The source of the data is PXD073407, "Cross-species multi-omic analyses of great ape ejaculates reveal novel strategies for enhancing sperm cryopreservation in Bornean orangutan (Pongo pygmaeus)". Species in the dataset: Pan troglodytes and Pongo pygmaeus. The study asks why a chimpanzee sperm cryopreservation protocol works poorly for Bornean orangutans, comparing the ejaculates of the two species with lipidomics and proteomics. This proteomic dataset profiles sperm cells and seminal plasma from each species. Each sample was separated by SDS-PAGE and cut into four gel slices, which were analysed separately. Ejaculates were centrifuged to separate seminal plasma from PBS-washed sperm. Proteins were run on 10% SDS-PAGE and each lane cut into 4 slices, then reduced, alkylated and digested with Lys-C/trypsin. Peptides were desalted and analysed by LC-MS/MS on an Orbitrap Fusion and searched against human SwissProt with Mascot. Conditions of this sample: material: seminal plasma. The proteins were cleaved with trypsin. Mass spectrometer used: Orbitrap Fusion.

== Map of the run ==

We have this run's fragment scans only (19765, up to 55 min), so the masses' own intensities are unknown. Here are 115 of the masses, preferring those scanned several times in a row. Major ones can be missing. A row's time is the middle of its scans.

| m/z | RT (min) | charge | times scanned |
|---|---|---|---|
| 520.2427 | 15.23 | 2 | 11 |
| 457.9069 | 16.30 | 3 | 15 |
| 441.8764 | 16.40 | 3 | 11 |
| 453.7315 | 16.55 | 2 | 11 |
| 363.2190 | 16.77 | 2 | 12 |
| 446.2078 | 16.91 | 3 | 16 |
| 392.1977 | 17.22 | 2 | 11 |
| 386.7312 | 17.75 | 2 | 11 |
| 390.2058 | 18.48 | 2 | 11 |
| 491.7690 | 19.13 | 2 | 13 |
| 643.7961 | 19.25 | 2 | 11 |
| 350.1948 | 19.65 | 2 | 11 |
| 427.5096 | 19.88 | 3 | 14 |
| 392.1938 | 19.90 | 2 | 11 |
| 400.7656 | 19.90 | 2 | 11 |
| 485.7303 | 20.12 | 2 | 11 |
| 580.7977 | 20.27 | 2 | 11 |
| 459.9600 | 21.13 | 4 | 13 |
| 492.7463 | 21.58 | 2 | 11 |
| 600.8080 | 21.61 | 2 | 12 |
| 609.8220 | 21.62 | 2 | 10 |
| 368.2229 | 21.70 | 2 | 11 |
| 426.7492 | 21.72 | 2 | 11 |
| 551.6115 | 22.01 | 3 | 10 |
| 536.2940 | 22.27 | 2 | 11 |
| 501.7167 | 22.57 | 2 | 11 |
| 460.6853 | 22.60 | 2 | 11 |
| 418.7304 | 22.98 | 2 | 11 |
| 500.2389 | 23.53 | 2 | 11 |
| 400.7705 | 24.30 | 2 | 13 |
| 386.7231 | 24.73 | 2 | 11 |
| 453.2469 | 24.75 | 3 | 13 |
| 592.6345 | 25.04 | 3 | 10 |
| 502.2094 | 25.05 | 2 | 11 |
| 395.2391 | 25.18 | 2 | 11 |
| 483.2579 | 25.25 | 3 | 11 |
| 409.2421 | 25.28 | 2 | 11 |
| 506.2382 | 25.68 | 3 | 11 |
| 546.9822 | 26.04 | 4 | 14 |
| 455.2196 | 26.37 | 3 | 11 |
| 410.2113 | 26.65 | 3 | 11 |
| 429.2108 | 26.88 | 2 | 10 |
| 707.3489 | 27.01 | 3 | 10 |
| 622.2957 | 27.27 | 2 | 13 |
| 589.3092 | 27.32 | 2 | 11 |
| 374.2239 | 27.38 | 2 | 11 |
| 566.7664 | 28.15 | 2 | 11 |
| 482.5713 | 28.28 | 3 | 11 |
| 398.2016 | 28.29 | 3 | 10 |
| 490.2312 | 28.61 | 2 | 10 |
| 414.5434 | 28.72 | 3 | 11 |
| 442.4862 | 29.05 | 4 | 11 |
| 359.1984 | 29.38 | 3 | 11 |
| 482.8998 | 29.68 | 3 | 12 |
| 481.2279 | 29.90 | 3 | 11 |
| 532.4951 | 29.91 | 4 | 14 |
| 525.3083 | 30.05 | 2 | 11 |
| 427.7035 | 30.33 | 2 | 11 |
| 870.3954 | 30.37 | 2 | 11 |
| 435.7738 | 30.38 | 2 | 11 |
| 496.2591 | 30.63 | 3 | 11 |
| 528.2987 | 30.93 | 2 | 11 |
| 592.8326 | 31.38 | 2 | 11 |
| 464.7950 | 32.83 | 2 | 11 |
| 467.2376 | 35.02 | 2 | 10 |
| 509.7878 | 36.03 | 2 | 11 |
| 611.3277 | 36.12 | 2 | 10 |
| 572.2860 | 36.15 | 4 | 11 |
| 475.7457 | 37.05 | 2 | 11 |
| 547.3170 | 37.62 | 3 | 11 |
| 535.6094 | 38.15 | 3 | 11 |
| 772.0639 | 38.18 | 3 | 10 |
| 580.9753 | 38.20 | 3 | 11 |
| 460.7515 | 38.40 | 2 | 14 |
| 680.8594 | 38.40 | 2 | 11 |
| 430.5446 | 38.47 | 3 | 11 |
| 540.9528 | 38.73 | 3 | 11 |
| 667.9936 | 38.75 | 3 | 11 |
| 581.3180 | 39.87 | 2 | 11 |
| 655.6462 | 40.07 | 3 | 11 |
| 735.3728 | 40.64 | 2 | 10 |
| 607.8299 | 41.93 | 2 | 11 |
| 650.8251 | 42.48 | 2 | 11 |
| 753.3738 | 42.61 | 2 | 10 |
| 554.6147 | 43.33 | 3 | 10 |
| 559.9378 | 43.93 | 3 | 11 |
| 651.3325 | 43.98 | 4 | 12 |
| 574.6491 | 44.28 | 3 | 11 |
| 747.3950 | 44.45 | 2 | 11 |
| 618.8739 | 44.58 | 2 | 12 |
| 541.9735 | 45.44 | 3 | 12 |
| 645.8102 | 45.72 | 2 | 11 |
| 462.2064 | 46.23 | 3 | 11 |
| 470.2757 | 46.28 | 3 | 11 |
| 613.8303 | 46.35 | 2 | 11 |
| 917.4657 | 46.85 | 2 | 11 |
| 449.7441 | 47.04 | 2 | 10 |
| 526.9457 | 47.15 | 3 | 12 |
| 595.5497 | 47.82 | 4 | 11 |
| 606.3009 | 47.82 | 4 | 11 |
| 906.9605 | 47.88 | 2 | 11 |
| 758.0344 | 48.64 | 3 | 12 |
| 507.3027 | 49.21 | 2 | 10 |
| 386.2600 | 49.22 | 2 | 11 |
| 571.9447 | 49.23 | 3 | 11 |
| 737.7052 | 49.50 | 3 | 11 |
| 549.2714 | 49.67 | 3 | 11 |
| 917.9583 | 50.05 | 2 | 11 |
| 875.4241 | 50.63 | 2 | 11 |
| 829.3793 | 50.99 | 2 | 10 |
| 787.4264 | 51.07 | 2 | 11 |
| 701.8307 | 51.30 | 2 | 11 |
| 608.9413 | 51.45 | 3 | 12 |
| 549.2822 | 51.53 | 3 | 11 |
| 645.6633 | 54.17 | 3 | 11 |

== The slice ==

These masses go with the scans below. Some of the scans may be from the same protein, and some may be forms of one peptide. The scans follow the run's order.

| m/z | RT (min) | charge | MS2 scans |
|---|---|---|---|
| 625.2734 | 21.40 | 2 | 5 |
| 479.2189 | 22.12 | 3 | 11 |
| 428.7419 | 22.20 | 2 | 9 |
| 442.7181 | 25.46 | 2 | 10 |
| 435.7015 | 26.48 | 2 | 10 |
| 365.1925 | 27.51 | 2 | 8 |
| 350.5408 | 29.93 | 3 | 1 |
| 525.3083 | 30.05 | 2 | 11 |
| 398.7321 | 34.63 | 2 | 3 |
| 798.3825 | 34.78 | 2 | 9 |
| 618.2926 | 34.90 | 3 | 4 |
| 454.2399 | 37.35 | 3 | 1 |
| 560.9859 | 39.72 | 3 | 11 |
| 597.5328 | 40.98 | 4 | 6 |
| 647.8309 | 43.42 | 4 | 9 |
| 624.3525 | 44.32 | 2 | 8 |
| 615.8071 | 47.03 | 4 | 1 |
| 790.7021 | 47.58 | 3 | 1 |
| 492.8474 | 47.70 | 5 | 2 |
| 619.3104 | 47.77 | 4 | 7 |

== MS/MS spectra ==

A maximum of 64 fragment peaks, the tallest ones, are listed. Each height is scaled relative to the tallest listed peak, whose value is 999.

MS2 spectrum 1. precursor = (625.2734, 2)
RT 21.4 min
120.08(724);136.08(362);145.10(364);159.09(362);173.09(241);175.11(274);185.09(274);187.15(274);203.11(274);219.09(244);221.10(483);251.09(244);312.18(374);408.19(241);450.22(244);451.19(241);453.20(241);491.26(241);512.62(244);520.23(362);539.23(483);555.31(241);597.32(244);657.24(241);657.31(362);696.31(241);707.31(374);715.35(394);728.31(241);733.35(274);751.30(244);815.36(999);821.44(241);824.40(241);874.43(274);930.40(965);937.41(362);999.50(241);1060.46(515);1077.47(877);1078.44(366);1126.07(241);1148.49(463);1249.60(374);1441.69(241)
Peak annotations:
| m/z | ion |
|---|---|
| 120.08 | immonium F |
| 145.10 | a_2 |
| 173.09 | b_2 |
| 520.23 | y_4 |
| 539.23 | y_9^2 |
| 815.36 | y_7 |
| 930.40 | y_8 |
| 1077.47 | y_9 |
| 1148.49 | y_10 |
Ranked matches:
  TAFDSAHDTER [99%]
Protein: Protein-glutamine gamma-glutamyltransferase 4 (TGM4, Q3I1X4, Pongo pygmaeus)

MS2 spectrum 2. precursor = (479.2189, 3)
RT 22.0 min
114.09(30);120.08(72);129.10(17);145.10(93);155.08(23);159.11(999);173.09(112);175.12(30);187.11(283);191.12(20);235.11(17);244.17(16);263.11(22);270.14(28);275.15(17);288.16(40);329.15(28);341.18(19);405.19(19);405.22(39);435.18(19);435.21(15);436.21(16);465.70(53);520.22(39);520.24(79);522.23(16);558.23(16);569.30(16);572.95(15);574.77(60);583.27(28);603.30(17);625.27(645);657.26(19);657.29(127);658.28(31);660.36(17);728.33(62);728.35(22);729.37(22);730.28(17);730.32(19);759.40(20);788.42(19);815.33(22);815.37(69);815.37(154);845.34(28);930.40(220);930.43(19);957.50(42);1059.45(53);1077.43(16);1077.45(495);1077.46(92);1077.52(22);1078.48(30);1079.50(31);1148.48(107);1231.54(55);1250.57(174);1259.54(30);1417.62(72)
Relative to scan 1, this peptide measures about 186.10 Da heavier. The peaks in common include that scan's y_4, y_7, y_8, y_9 and y_10.
Peak annotations:
| m/z | ion |
|---|---|
| 120.08 | immonium F |
| 145.10 | int. TA-28 |
| 155.08 | int. TA-18 |
| 159.11 | a_2 |
| 173.09 | int. TA |
| 175.12 | y_1 |
| 187.11 | b_2 |
| 270.14 | b_3-18 |
| 288.16 | b_3 |
| 329.15 | y_5^2 |
| 341.18 | b_4-18 |
| 465.70 | y_8^2 |
| 520.24 | y_4 |
| 625.27 | y_11^2 |
| 657.29 | y_5 |
| 728.33 | y_6 |
| 815.37 | y_7 |
| 930.40 | y_8 |
| 1059.45 | y_9-18 |
| 1077.46 | y_9 |
| 1148.48 | y_10 |
| 1231.54 | y_11-18 |
Ranked matches:
  SVTAFDSAHDTER [99%]
Protein: Protein-glutamine gamma-glutamyltransferase 4 (TGM4, Q3I1X4, Pongo pygmaeus)

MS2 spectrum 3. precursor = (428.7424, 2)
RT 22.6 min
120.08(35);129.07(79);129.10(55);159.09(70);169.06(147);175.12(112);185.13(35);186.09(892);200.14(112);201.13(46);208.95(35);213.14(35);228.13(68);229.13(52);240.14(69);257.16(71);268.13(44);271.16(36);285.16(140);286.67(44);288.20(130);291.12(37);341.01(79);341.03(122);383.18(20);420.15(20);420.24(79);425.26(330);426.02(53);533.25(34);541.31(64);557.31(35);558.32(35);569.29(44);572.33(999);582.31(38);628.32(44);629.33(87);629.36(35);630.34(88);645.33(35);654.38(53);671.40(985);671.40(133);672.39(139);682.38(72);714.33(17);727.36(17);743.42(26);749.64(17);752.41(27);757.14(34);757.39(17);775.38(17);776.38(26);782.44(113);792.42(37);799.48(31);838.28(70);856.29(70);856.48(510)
Peak annotations:
| m/z | ion |
|---|---|
| 120.08 | immonium F |
| 169.06 | b_2-17 |
| 186.09 | b_2 |
| 257.16 | a_3 |
| 268.13 | b_3-17 |
| 285.16 | b_3 |
| 286.67 | y_4^2 |
| 288.20 | y_2 |
| 420.24 | prec-17^2 |
| 425.26 | y_3 |
| 569.29 | b_5 |
| 572.33 | y_4 |
| 654.38 | y_5-17 |
| 671.40 | y_5 |
| 682.38 | b_6 |
| 782.44 | y_6-17 |
| 856.48 | prec |
Ranked matches:
  GQVFHLR [99%]
Protein: Protein-glutamine gamma-glutamyltransferase 4 (TGM4, Q3I1X4, Pongo pygmaeus)

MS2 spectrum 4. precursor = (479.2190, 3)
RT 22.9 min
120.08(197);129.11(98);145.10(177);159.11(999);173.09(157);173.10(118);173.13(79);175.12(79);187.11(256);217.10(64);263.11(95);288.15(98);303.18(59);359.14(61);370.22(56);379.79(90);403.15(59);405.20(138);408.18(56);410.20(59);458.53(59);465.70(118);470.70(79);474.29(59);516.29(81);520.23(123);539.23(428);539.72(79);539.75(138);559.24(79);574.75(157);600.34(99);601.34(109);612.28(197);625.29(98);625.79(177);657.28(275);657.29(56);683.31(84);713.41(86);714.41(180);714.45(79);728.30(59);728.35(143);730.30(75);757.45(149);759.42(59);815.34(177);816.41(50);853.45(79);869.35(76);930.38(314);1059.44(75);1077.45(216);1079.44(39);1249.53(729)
Same precursor as scan 2. The peaks in common include scan 2's b_2, b_3, y_1, y_5, y_8, y_8^2 and y_9.
Peak annotations:
| m/z | ion |
|---|---|
| 120.08 | immonium F |
| 145.10 | int. TA-28 |
| 159.11 | a_2 |
| 173.09 | int. TA |
| 175.12 | y_1 |
| 187.11 | b_2 |
| 288.15 | b_3 |
| 405.20 | y_3 |
| 408.18 | y_7^2 |
| 465.70 | y_8^2 |
| 520.23 | y_4 |
| 539.23 | y_9^2 |
| 574.75 | y_10^2 |
| 657.29 | y_5 |
| 815.34 | y_7 |
| 930.38 | y_8 |
| 1059.44 | y_9-18 |
| 1077.45 | y_9 |
| 1249.53 | y_11 |
Ranked matches:
  SVTAFDSAHDTER [99%]
Protein: Protein-glutamine gamma-glutamyltransferase 4 (TGM4, Q3I1X4, Pongo pygmaeus)

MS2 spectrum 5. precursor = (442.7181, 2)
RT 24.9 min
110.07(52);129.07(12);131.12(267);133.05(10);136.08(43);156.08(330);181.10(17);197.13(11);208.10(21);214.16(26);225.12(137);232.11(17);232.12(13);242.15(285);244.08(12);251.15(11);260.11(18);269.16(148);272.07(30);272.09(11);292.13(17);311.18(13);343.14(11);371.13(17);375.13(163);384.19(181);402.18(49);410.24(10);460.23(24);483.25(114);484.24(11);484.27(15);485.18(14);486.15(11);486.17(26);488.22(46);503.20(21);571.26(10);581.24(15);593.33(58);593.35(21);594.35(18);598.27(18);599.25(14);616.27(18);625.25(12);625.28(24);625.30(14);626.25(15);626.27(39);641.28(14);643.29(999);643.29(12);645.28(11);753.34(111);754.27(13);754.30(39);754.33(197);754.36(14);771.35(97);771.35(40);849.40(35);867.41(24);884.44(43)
Peak annotations:
| m/z | ion |
|---|---|
| 110.07 | immonium H |
| 156.08 | y_1 |
| 214.16 | a_2 |
| 225.12 | b_2-17 |
| 232.11 | int. C(cam)V-28 |
| 242.15 | b_2 |
| 260.11 | int. C(cam)V |
| 269.16 | y_2 |
| 375.13 | int. C(cam)VD |
| 384.19 | y_3 |
| 402.18 | b_3 |
| 483.25 | y_4 |
| 488.22 | int. C(cam)VDL |
| 598.27 | b_5-18 |
| 599.25 | b_5-17 |
| 616.27 | b_5 |
| 625.28 | y_5-18 |
| 643.29 | y_5 |
| 753.34 | y_6-18 |
| 754.33 | y_6-17 |
| 771.35 | y_6 |
Ranked matches:
  LQC(cam)VDLH [99%]
Protein: Kallikrein-related peptidase 3 (KLK3, M1KC43, Pongo pygmaeus)

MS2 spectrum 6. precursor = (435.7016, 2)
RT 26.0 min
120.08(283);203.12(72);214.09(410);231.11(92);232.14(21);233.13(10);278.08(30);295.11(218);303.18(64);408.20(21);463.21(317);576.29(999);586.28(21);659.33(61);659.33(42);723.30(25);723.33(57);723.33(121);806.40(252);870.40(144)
Peak annotations:
| m/z | ion |
|---|---|
| 120.08 | immonium F |
| 231.11 | b_2-64 |
| 232.14 | y_2 |
| 295.11 | b_2 |
| 303.18 | y_3 |
| 408.20 | b_3 |
| 463.21 | y_4 |
| 576.29 | y_5 |
| 659.33 | y_6-64 |
| 723.33 | y_6 |
| 870.40 | prec |
Ranked matches:
  FM(ox)LC(cam)AGR [99%]
Protein: Kallikrein-related peptidase 3 (KLK3, M1KC43, Pongo pygmaeus)

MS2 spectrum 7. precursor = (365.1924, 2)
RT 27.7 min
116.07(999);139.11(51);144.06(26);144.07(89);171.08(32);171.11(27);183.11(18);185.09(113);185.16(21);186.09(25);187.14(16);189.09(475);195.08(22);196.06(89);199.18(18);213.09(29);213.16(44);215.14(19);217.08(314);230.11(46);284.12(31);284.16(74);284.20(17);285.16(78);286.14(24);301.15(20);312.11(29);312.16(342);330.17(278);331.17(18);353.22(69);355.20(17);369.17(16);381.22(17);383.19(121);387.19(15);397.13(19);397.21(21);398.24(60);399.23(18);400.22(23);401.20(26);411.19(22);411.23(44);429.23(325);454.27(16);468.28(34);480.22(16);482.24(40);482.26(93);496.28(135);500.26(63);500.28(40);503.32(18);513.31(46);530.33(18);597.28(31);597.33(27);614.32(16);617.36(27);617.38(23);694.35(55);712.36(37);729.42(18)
Peak annotations:
| m/z | ion |
|---|---|
| 116.07 | y_1 |
| 185.16 | int. IV-28 |
| 186.09 | int. AN |
| 187.14 | int. TI-28 |
| 189.09 | a_2 |
| 213.09 | y_2-17 |
| 213.16 | int. IV |
| 215.14 | int. TI |
| 217.08 | b_2 |
| 230.11 | y_2 |
| 284.12 | y_3-17 |
| 284.20 | int. IVA |
| 285.16 | int. VAN |
| 301.15 | y_3 |
| 312.16 | b_3-18 |
| 330.17 | b_3 |
| 383.19 | y_4-17 |
| 398.24 | int. IVAN |
| 400.22 | y_4 |
| 411.23 | b_4-18 |
| 429.23 | b_4 |
| 482.26 | b_5-18 |
| 496.28 | y_5-17 |
| 500.28 | b_5 |
| 513.31 | y_5 |
| 597.33 | y_6-17 |
| 614.32 | b_6 |
Ranked matches:
  DTIVANP [98%]
Protein: Kallikrein-related peptidase 3 (KLK3, M1KC43, Pongo pygmaeus)

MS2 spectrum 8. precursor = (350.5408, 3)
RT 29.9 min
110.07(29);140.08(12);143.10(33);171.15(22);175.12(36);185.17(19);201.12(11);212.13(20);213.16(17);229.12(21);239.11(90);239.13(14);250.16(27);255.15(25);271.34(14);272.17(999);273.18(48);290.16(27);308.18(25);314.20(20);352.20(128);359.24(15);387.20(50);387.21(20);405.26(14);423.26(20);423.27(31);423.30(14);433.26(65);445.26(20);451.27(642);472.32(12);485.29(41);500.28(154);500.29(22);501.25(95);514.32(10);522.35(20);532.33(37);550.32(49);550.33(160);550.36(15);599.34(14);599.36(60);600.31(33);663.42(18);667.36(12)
Peak annotations:
| m/z | ion |
|---|---|
| 110.07 | immonium H |
| 175.12 | y_1 |
| 201.12 | int. LD-28 |
| 229.12 | int. LD |
| 239.11 | b_2 |
| 255.15 | y_2-17 |
| 272.17 | y_2 |
| 352.20 | b_3 |
| 387.20 | y_3 |
| 423.27 | a_4 |
| 433.26 | b_4-18 |
| 451.27 | b_4 |
| 500.28 | y_4 |
| 532.33 | b_5-18 |
| 550.33 | b_5 |
| 599.36 | y_5 |
| 663.42 | b_6 |
Ranked matches:
  HTLVVLDPR [99%]
Protein: Protein-glutamine gamma-glutamyltransferase 4 (TGM4, Q3I1X4, Pongo pygmaeus)

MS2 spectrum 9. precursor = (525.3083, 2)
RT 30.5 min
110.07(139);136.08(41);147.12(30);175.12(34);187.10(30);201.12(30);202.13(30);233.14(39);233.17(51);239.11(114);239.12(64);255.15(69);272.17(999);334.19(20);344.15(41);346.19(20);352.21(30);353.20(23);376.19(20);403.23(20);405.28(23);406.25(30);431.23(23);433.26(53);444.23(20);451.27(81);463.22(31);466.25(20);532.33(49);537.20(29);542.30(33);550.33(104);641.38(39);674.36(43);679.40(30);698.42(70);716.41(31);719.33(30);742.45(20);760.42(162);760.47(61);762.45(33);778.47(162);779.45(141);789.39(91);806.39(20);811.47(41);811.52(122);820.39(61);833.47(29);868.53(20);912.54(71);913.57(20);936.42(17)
The same neutral mass as scan 8, at another charge. Recurring here: scan 8's b_2, b_4, b_5, y_1 and y_2.
Peak annotations:
| m/z | ion |
|---|---|
| 110.07 | immonium H |
| 175.12 | y_1 |
| 239.11 | b_2 |
| 272.17 | y_2 |
| 334.19 | b_3-18 |
| 406.25 | y_7^2 |
| 433.26 | b_4-18 |
| 451.27 | b_4 |
| 532.33 | b_5-18 |
| 550.33 | b_5 |
| 698.42 | y_6 |
| 760.42 | b_7-18 |
| 811.52 | y_7 |
| 912.54 | y_8 |
Ranked matches:
  HTLVVLDPR [99%]
Protein: Protein-glutamine gamma-glutamyltransferase 4 (TGM4, Q3I1X4, Pongo pygmaeus)

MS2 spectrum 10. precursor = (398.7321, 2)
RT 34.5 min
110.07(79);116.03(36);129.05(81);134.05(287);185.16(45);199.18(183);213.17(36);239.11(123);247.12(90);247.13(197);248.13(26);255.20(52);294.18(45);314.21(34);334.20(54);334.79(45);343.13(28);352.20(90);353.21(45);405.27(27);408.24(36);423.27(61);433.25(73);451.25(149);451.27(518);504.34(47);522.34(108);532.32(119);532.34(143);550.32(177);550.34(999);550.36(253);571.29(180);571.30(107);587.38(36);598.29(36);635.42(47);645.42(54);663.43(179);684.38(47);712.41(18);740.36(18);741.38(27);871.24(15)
Relative to scan 8, this peptide measures about 253.15 Da lighter. The peaks in common include that scan's b_2, b_3, b_4, b_5 and b_6. Shifted by that mass: that scan's y_3 to 134.05 (y_1 here), y_4 to 247.13 (y_2 here).
Peak annotations:
| m/z | ion |
|---|---|
| 110.07 | immonium H |
| 116.03 | y_1-18 |
| 134.05 | y_1 |
| 239.11 | b_2 |
| 247.13 | y_2 |
| 314.21 | int. TLV |
| 352.20 | b_3 |
| 423.27 | a_4 |
| 451.27 | b_4 |
| 532.32 | b_5-18 |
| 550.34 | b_5 |
| 645.42 | b_6-18 |
| 663.43 | b_6 |
Ranked matches:
  HTLVVLD [95%]
Protein: Protein-glutamine gamma-glutamyltransferase 4 (TGM4, Q3I1X4, Pongo pygmaeus)

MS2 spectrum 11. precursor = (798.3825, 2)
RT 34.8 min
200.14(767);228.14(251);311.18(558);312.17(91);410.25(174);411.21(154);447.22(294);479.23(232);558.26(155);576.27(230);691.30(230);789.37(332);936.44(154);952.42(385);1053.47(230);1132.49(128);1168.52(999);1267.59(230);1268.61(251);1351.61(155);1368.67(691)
Peak annotations:
| m/z | ion |
|---|---|
| 200.14 | a_2 |
| 228.14 | b_2 |
| 311.18 | b_3-18 |
| 410.25 | b_4-18 |
| 447.22 | y_4 |
| 558.26 | y_5-18 |
| 576.27 | y_5 |
| 789.37 | y_7 |
| 952.42 | y_8 |
| 1053.47 | y_9 |
| 1168.52 | y_10 |
| 1267.59 | y_11 |
| 1351.61 | y_12-17 |
Ranked matches:
  NLTVDTYVNENGEK [99%]
Protein: Protein-glutamine gamma-glutamyltransferase 4 (TGM4, Q3I1X4, Pongo pygmaeus)

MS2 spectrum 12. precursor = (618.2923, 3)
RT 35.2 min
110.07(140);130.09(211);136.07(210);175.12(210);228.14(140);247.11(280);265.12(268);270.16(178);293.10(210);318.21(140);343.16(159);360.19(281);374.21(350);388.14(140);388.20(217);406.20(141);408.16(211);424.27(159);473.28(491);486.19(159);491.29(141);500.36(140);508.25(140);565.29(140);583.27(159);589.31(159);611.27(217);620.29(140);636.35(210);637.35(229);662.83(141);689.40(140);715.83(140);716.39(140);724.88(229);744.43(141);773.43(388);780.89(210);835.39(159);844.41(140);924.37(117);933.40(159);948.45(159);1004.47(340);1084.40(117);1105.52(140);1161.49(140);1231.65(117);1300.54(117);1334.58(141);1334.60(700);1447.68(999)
Peak annotations:
| m/z | ion |
|---|---|
| 110.07 | immonium H |
| 175.12 | y_1 |
| 265.12 | a_2 |
| 343.16 | int. LND |
| 374.21 | y_4 |
| 406.20 | b_3 |
| 473.28 | y_5 |
| 636.35 | y_6 |
| 715.83 | y_13-17^2 |
| 780.89 | y_14^2 |
| 1004.47 | y_9 |
| 1105.52 | y_10 |
| 1334.58 | y_12 |
| 1447.68 | y_13 |
Ranked matches:
  EYILNDTGC(pam)HYVGAAR [70%]
  something unlisted [30%]
Protein: Protein-glutamine gamma-glutamyltransferase 4 (TGM4, Q3I1X4, Pongo pygmaeus), if the peptide is right

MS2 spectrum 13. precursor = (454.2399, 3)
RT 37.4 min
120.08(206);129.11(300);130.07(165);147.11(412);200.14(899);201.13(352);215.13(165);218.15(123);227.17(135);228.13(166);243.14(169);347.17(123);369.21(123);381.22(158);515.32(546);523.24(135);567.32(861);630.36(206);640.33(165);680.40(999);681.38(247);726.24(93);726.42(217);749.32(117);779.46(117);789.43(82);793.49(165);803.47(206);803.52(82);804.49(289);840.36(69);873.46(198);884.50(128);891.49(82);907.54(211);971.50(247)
Peak annotations:
| m/z | ion |
|---|---|
| 120.08 | immonium F |
| 147.11 | y_1 |
| 200.14 | y_2-18 |
| 218.15 | y_2 |
| 243.14 | b_2 |
| 369.21 | int. PSIA |
| 515.32 | y_5 |
| 726.42 | y_7 |
| 884.50 | y_9 |
| 971.50 | y_10 |
Ranked matches:
  LEFSTGPNPSIAK [50%]
  LEFSTGPNPSLAK [50%]
Protein: Protein-glutamine gamma-glutamyltransferase 4 (TGM4, Q3I1X4, Pongo pygmaeus)

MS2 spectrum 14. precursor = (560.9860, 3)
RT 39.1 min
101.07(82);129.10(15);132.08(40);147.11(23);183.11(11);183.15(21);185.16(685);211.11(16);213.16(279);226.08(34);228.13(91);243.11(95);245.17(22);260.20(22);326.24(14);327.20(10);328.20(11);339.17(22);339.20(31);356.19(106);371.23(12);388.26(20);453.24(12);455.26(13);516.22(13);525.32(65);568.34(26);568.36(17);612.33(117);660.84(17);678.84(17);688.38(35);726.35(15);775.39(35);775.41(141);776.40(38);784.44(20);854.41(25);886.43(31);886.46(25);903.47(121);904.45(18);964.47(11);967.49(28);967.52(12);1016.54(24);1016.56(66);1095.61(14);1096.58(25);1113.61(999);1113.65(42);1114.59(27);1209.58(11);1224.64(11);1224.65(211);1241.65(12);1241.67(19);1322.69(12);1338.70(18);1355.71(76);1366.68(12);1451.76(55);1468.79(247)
Peak annotations:
| m/z | ion |
|---|---|
| 101.07 | immonium Q |
| 129.10 | y_1-18 |
| 147.11 | y_1 |
| 185.16 | a_2 |
| 213.16 | b_2 |
| 228.13 | int. LN |
| 243.11 | int. NQ |
| 260.20 | y_2 |
| 326.24 | b_3 |
| 327.20 | int. VLN |
| 339.20 | int. QPL |
| 356.19 | int. LNQ |
| 371.23 | y_3-17 |
| 388.26 | y_3 |
| 453.24 | int. LNQP |
| 516.22 | int. QSYH |
| 525.32 | y_4 |
| 568.34 | b_5 |
| 612.33 | y_10-18^2 |
| 688.38 | y_5 |
| 775.41 | y_6 |
| 784.44 | y_13^2 |
| 886.43 | y_7-17 |
| 903.47 | y_7 |
| 1016.56 | y_8 |
| 1095.61 | y_9-18 |
| 1096.58 | y_9-17 |
| 1113.61 | y_9 |
| 1224.64 | y_10-17 |
| 1241.67 | y_10 |
| 1338.70 | y_11-17 |
| 1355.71 | y_11 |
| 1451.76 | y_12-17 |
| 1468.79 | y_12 |
Ranked matches:
  LVLNQPLQSYHQLK [99%]
Protein: Protein-glutamine gamma-glutamyltransferase 4 (TGM4, Q3I1X4, Pongo pygmaeus)

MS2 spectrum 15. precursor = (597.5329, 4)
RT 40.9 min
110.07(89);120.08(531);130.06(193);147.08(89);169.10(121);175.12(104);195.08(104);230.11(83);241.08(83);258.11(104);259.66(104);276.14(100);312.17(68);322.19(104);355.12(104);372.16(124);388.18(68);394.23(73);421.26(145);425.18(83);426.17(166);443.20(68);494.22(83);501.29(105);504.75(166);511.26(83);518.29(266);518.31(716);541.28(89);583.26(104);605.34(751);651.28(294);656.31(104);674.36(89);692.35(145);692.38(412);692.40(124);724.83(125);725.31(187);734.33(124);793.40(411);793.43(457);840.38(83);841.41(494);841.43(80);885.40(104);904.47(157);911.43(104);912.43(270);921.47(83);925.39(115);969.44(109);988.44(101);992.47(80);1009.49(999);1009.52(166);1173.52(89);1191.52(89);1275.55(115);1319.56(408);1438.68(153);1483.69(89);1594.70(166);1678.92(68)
Peak annotations:
| m/z | ion |
|---|---|
| 120.08 | immonium F |
| 175.12 | y_1 |
| 230.11 | a_2 |
| 241.08 | b_2-17 |
| 258.11 | b_2 |
| 259.66 | y_4^2 |
| 276.14 | int. FQ |
| 322.19 | y_2 |
| 355.12 | b_3-17 |
| 421.26 | y_3 |
| 425.18 | b_4-18 |
| 426.17 | b_4-17 |
| 443.20 | b_8-18^2 |
| 494.22 | b_9-17^2 |
| 501.29 | y_4-17 |
| 504.75 | y_17^4 |
| 518.31 | y_4 |
| 605.34 | y_5 |
| 651.28 | b_11-18^2 |
| 656.31 | b_17^3 |
| 674.36 | y_6-18 |
| 692.35 | y_11^2 |
| 692.38 | y_6 |
| 724.83 | b_12-18^2 |
| 725.31 | b_12-17^2 |
| 793.43 | y_7 |
| 885.40 | b_8-18 |
| 904.47 | y_8-17 |
| 921.47 | y_8 |
| 1173.52 | b_10-17 |
| 1319.56 | b_11 |
| 1594.70 | b_13 |
Ranked matches:
  QENAVSHHTWEFQTSSPVFR [99%]
Protein: Protein-glutamine gamma-glutamyltransferase 4 (TGM4, Q3I1X4, Pongo pygmaeus)

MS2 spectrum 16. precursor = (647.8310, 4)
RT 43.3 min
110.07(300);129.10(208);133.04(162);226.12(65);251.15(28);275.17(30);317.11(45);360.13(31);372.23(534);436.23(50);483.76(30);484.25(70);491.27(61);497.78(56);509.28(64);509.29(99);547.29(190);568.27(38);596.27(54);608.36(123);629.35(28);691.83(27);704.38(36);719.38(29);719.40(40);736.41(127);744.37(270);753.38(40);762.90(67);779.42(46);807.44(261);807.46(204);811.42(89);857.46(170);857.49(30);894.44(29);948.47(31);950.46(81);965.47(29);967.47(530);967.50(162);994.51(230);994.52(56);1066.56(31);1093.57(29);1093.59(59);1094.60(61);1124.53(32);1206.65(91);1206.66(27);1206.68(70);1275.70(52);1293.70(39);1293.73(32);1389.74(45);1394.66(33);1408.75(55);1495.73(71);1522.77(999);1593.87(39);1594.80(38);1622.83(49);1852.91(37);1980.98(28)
Peak annotations:
| m/z | ion |
|---|---|
| 110.07 | immonium H |
| 129.10 | y_1-18 |
| 133.04 | immonium C(cam) |
| 226.12 | int. PQ |
| 275.17 | y_2 |
| 317.11 | int. SND |
| 372.23 | y_3 |
| 436.23 | int. AQVH |
| 484.25 | y_8^2 |
| 491.27 | y_4-18 |
| 509.28 | y_4 |
| 547.29 | b_9^2 |
| 608.36 | y_5 |
| 629.35 | b_5 |
| 691.83 | y_12^2 |
| 704.38 | b_12^2 |
| 719.38 | y_6-17 |
| 736.41 | y_6 |
| 744.37 | b_6 |
| 753.38 | b_13-17^2 |
| 807.44 | y_7 |
| 811.42 | b_14^2 |
| 857.46 | b_7 |
| 950.46 | y_8-17 |
| 967.47 | y_8 |
| 994.51 | b_8 |
| 1066.56 | y_9 |
| 1093.59 | b_9 |
| 1094.60 | b_9 isotope |
| 1206.66 | b_10 |
| 1275.70 | b_11-18 |
| 1293.70 | b_11 |
| 1389.74 | b_12-18 |
| 1495.73 | y_13 |
| 1522.77 | b_13 |
| 1594.80 | y_14 |
| 1852.91 | b_16 |
| 1980.98 | b_17 |
Ranked matches:
  KLQC(cam)VDLHVISNDVC(cam)AQVHPQK [99%]
Protein: Kallikrein-related peptidase 3 (KLK3, M1KC43, Pongo pygmaeus)

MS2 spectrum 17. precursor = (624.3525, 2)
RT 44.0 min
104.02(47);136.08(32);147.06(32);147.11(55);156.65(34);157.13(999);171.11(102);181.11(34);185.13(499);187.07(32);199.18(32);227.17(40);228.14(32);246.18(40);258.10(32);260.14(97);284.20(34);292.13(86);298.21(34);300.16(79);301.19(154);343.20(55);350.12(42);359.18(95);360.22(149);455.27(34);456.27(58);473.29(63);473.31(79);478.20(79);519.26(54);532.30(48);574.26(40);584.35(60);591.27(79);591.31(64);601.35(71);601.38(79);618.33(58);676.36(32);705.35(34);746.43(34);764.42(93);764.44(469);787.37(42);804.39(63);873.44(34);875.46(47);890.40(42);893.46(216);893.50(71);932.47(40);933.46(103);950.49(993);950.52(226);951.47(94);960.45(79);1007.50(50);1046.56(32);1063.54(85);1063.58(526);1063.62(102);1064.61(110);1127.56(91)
Peak annotations:
| m/z | ion |
|---|---|
| 136.08 | immonium Y |
| 147.11 | y_1 |
| 157.13 | a_2 |
| 171.11 | int. LG |
| 185.13 | b_2 |
| 187.07 | int. GE |
| 199.18 | int. IL-28 |
| 227.17 | int. IL |
| 228.14 | int. LN |
| 246.18 | y_2 |
| 284.20 | int. ILG |
| 292.13 | int. YQ |
| 298.21 | b_3 |
| 300.16 | int. LGE |
| 301.19 | y_5^2 |
| 343.20 | y_3-17 |
| 360.22 | y_3 |
| 456.27 | y_4-17 |
| 473.31 | y_4 |
| 478.20 | int. GEYQ |
| 519.26 | int. YQLN |
| 532.30 | y_9^2 |
| 584.35 | y_5-17 |
| 601.38 | y_5 |
| 764.44 | y_6 |
| 875.46 | y_7-18 |
| 893.46 | y_7 |
| 932.47 | y_8-18 |
| 933.46 | y_8-17 |
| 950.49 | y_8 |
| 1046.56 | y_9-17 |
| 1063.58 | y_9 |
Ranked matches:
  AILGEYQLNVK [99%]
Protein: Protein-glutamine gamma-glutamyltransferase 4 (TGM4, Q3I1X4, Pongo pygmaeus)

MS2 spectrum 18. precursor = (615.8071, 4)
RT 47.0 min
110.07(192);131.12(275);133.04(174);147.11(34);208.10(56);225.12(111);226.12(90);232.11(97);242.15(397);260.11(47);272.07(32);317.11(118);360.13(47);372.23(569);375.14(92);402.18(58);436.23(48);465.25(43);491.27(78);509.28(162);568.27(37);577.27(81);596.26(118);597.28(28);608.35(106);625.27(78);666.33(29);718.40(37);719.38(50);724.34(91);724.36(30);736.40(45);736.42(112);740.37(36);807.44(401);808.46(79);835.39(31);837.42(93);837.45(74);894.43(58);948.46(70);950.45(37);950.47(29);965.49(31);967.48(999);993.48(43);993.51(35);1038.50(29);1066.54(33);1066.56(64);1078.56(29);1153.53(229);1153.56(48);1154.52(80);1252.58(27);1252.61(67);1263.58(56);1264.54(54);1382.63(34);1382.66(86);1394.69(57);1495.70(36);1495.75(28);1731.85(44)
Against scan 16, the neutral mass is about 128.10 Da lighter. Recurring here: that scan's y_3, y_4, y_5, y_6, y_7, y_8, y_9 and y_13. Shifted by that mass: that scan's b_9 to 965.49 (b_8 here), b_10 to 1078.56 (b_9 here), b_13 to 1394.69 (b_12 here).
Peak annotations:
| m/z | ion |
|---|---|
| 110.07 | immonium H |
| 133.04 | immonium C(cam) |
| 147.11 | y_1 |
| 225.12 | b_2-17 |
| 226.12 | int. PQ |
| 232.11 | int. C(cam)V-28 |
| 242.15 | b_2 |
| 260.11 | int. C(cam)V |
| 317.11 | int. SND |
| 360.13 | int. C(cam)AQ |
| 372.23 | y_3 |
| 375.14 | int. C(cam)VD |
| 402.18 | b_3 |
| 436.23 | int. AQVH |
| 465.25 | int. VDLH |
| 491.27 | y_4-18 |
| 509.28 | y_4 |
| 608.35 | y_5 |
| 719.38 | y_6-17 |
| 736.42 | y_6 |
| 740.37 | y_19^3 |
| 807.44 | y_7 |
| 948.46 | b_8-17 |
| 950.45 | y_8-17 |
| 965.49 | b_8 |
| 967.48 | y_8 |
| 1066.54 | y_9 |
| 1078.56 | b_9 |
| 1382.66 | y_12 |
| 1394.69 | b_12 |
| 1495.75 | y_13 |
| 1731.85 | y_15 |
Ranked matches:
  LQC(cam)VDLHVISNDVC(cam)AQVHPQK [99%]
Protein: Kallikrein-related peptidase 3 (KLK3, M1KC43, Pongo pygmaeus)

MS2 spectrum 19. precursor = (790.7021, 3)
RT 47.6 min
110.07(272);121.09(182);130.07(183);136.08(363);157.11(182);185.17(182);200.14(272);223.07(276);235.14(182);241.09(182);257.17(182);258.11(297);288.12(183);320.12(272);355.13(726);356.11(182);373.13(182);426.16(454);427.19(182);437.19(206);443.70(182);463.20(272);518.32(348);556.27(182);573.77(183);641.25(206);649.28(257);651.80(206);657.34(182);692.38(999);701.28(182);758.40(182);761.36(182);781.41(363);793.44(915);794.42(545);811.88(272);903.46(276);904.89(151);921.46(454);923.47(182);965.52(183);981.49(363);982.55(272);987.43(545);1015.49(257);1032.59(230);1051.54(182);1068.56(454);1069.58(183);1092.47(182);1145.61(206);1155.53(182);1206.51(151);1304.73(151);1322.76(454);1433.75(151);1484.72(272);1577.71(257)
Against scan 15, the neutral mass is about 17.02 Da lighter. Recurring here: that scan's y_4, y_6 and y_7. Moved by the same mass: scan 15's b_13 to 1577.71.
Peak annotations:
| m/z | ion |
|---|---|
| 110.07 | immonium H |
| 157.11 | y_1-18 |
| 223.07 | b_2-18 |
| 355.13 | b_3 |
| 426.16 | b_4 |
| 443.70 | b_8^2 |
| 463.20 | int. WEF |
| 518.32 | y_4 |
| 692.38 | y_6 |
| 793.44 | y_7 |
| 903.46 | y_8-18 |
| 987.43 | b_9 |
| 1051.54 | y_9-17 |
| 1068.56 | y_9 |
| 1484.72 | y_12 |
| 1577.71 | b_13 |
Ranked matches:
  (pyro)-QENAVSHHTWEFQTSSPVFR [90%]
Protein: Protein-glutamine gamma-glutamyltransferase 4 (TGM4, Q3I1X4, Pongo pygmaeus)

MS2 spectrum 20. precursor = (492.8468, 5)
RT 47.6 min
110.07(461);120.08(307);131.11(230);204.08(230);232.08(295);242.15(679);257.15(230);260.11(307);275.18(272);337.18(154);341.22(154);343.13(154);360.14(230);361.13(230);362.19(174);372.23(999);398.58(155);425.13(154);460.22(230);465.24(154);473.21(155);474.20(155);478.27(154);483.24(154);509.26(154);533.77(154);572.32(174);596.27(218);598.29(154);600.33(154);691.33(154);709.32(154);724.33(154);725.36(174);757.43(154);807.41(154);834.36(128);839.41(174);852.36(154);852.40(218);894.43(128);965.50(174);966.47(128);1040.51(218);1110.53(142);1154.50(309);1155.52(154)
Same neutral mass as scan 18, at another charge. The peaks in common include that scan's b_2, b_8 and y_3.
Peak annotations:
| m/z | ion |
|---|---|
| 110.07 | immonium H |
| 242.15 | b_2 |
| 275.18 | y_2 |
| 360.14 | int. C(cam)AQ |
| 372.23 | y_3 |
| 483.24 | b_8^2 |
| 533.77 | y_9^2 |
| 965.50 | b_8 |
Ranked matches:
  LQC(cam)VDLHVISNDVC(cam)AQVHPQK [90%]
Protein: Kallikrein-related peptidase 3 (KLK3, M1KC43, Pongo pygmaeus)

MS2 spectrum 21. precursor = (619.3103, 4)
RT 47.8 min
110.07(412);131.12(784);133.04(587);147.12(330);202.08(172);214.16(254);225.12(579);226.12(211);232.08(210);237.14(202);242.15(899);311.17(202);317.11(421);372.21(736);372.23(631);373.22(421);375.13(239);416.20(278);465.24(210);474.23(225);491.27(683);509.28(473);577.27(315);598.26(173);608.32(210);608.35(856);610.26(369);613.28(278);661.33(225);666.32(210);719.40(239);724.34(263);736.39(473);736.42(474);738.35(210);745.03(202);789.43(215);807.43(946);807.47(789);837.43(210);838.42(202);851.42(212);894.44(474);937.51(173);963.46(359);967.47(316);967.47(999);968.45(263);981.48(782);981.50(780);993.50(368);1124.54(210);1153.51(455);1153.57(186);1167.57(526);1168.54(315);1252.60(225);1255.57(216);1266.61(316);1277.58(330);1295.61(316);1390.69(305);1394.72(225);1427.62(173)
Compared with scan 18, the neutral mass is about 14.01 Da heavier. Recurring here: that scan's b_2, y_1, y_3, y_4, y_5, y_6, y_7 and y_8. Shifted by that mass, divided by the ion's charge: scan 18's b_3 to 416.20, y_19^3 to 745.03.
Peak annotations:
| m/z | ion |
|---|---|
| 110.07 | immonium H |
| 133.04 | immonium C(cam) |
| 147.12 | y_1 |
| 214.16 | a_2 |
| 225.12 | b_2-17 |
| 242.15 | b_2 |
| 317.11 | int. SND |
| 372.23 | y_3 |
| 375.13 | int. DVC(cam) |
| 416.20 | b_3 |
| 465.24 | int. VDLH |
| 491.27 | y_4-18 |
| 509.28 | y_4 |
| 608.35 | y_5 |
| 719.40 | y_6-17 |
| 736.42 | y_6 |
| 745.03 | y_19^3 |
| 807.43 | y_7 |
| 967.47 | y_8 |
| 1295.61 | y_11 |
| 1390.69 | b_12-18 |
Ranked matches:
  LQC(pam)VDLHVISNDVC(cam)AQVHPQK [85%]
  something unlisted [15%]
Protein: Kallikrein-related peptidase 3 (KLK3, M1KC43, Pongo pygmaeus)

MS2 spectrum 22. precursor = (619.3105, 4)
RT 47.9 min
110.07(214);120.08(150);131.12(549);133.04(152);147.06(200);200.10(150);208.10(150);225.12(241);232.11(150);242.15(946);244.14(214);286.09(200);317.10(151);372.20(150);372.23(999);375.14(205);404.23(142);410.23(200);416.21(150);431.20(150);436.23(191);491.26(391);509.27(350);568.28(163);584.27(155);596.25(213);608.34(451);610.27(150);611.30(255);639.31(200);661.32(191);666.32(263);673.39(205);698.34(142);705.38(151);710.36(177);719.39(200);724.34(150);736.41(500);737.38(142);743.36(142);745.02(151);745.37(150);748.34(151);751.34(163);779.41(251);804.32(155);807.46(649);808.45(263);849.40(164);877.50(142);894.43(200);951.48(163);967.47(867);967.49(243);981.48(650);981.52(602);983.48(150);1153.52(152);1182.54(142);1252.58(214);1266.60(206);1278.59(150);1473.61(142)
Peak annotations:
| m/z | ion |
|---|---|
| 225.12 | b_2-17 |
| 242.15 | b_2 |
| 372.23 | y_3 |
| 375.14 | int. C(cam)VD |
| 404.23 | y_7^2 |
| 436.23 | int. AQVH |
| 491.26 | y_8^2 |
| 608.34 | y_5 |
| 719.39 | y_6-17 |
| 736.41 | y_6 |
| 745.02 | y_19^3 |
| 807.46 | y_7 |
| 849.40 | b_7-17 |
| 981.48 | y_8 |
| 983.48 | b_17^2 |
Ranked matches:
  LQC(cam)VDLHVISNDVC(pam)AQVHPQK [40%]
  something unlisted [60%]
Protein: Kallikrein-related peptidase 3 (KLK3, M1KC43, Pongo pygmaeus), if the peptide is right

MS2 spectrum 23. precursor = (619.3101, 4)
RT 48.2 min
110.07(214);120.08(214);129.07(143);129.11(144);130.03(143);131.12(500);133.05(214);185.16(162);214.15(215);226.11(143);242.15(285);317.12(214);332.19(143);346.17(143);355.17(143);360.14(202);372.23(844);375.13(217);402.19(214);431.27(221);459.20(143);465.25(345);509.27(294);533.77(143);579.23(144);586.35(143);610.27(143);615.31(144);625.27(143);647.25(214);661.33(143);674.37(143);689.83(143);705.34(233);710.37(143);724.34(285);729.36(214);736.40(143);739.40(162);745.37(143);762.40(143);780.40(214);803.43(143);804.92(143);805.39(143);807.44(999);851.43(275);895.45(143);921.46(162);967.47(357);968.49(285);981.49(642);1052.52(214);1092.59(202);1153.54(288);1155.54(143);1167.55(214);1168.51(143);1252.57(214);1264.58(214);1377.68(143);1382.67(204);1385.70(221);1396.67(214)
Peak annotations:
| m/z | ion |
|---|---|
| 110.07 | immonium H |
| 214.15 | a_2 |
| 242.15 | b_2 |
| 372.23 | y_3 |
| 402.19 | b_3 |
| 689.83 | y_12-18^2 |
| 729.36 | b_6 |
| 736.40 | y_6 |
| 804.92 | y_14^2 |
| 807.44 | y_7 |
| 921.46 | y_16-17^2 |
| 981.49 | y_8 |
| 1155.54 | b_20-18^2 |
| 1396.67 | y_12 |
Ranked matches:
  LQC(cam)VDLHVISNDVC(pam)AQVHPQK [40%]
  something unlisted [60%]
Protein: Kallikrein-related peptidase 3 (KLK3, M1KC43, Pongo pygmaeus), if the peptide is right

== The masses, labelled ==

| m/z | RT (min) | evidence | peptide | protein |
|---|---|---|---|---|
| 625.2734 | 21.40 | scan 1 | TAFDSAHDTER | TGM4 |
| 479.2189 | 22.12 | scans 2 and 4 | SVTAFDSAHDTER | TGM4 |
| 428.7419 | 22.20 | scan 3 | GQVFHLR | TGM4 |
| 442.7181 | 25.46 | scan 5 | LQC(cam)VDLH | KLK3 |
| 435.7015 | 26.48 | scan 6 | FM(ox)LC(cam)AGR | KLK3 |
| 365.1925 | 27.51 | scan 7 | DTIVANP | KLK3 |
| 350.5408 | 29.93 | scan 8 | HTLVVLDPR | TGM4 |
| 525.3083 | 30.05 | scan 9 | HTLVVLDPR | TGM4 |
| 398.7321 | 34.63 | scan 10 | HTLVVLD | TGM4 |
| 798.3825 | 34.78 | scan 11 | NLTVDTYVNENGEK | TGM4 |
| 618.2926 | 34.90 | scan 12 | EYILNDTGC(pam)HYVGAAR (uncertain) | TGM4, if the peptide is right |
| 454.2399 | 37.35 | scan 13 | LEFSTGPNPSIAK (I or L uncertain) | TGM4 |
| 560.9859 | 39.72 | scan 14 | LVLNQPLQSYHQLK | TGM4 |
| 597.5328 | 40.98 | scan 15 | QENAVSHHTWEFQTSSPVFR | TGM4 |
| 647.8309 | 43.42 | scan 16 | KLQC(cam)VDLHVISNDVC(cam)AQVHPQK | KLK3 |
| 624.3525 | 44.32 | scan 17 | AILGEYQLNVK | TGM4 |
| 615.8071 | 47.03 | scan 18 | LQC(cam)VDLHVISNDVC(cam)AQVHPQK | KLK3 |
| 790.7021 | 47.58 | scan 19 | (pyro)-QENAVSHHTWEFQTSSPVFR | TGM4 |
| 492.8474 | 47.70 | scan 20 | LQC(cam)VDLHVISNDVC(cam)AQVHPQK | KLK3 |
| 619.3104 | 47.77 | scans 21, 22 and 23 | LQC(pam)VDLHVISNDVC(cam)AQVHPQK | KLK3 |

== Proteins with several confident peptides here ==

- Scans 1, 2, 3, 4, 8, 9, 10, 11, 13, 14, 15, 17 and 19: 10 peptides of Protein-glutamine gamma-glutamyltransferase 4 (TGM4, Q3I1X4, Pongo pygmaeus). These scans cover residues 18-37, 39-81, 111-121 and 288-314 of its 684 residues. Scan 12 may belong here too.
- Scans 5, 6, 7, 16, 18, 20 and 21: 5 peptides of Kallikrein-related peptidase 3 (KLK3, M1KC43, Pongo pygmaeus). These scans cover residues 170-191, 195-201 and 255-261 of its 261 residues. Scans 22 and 23 may belong here too.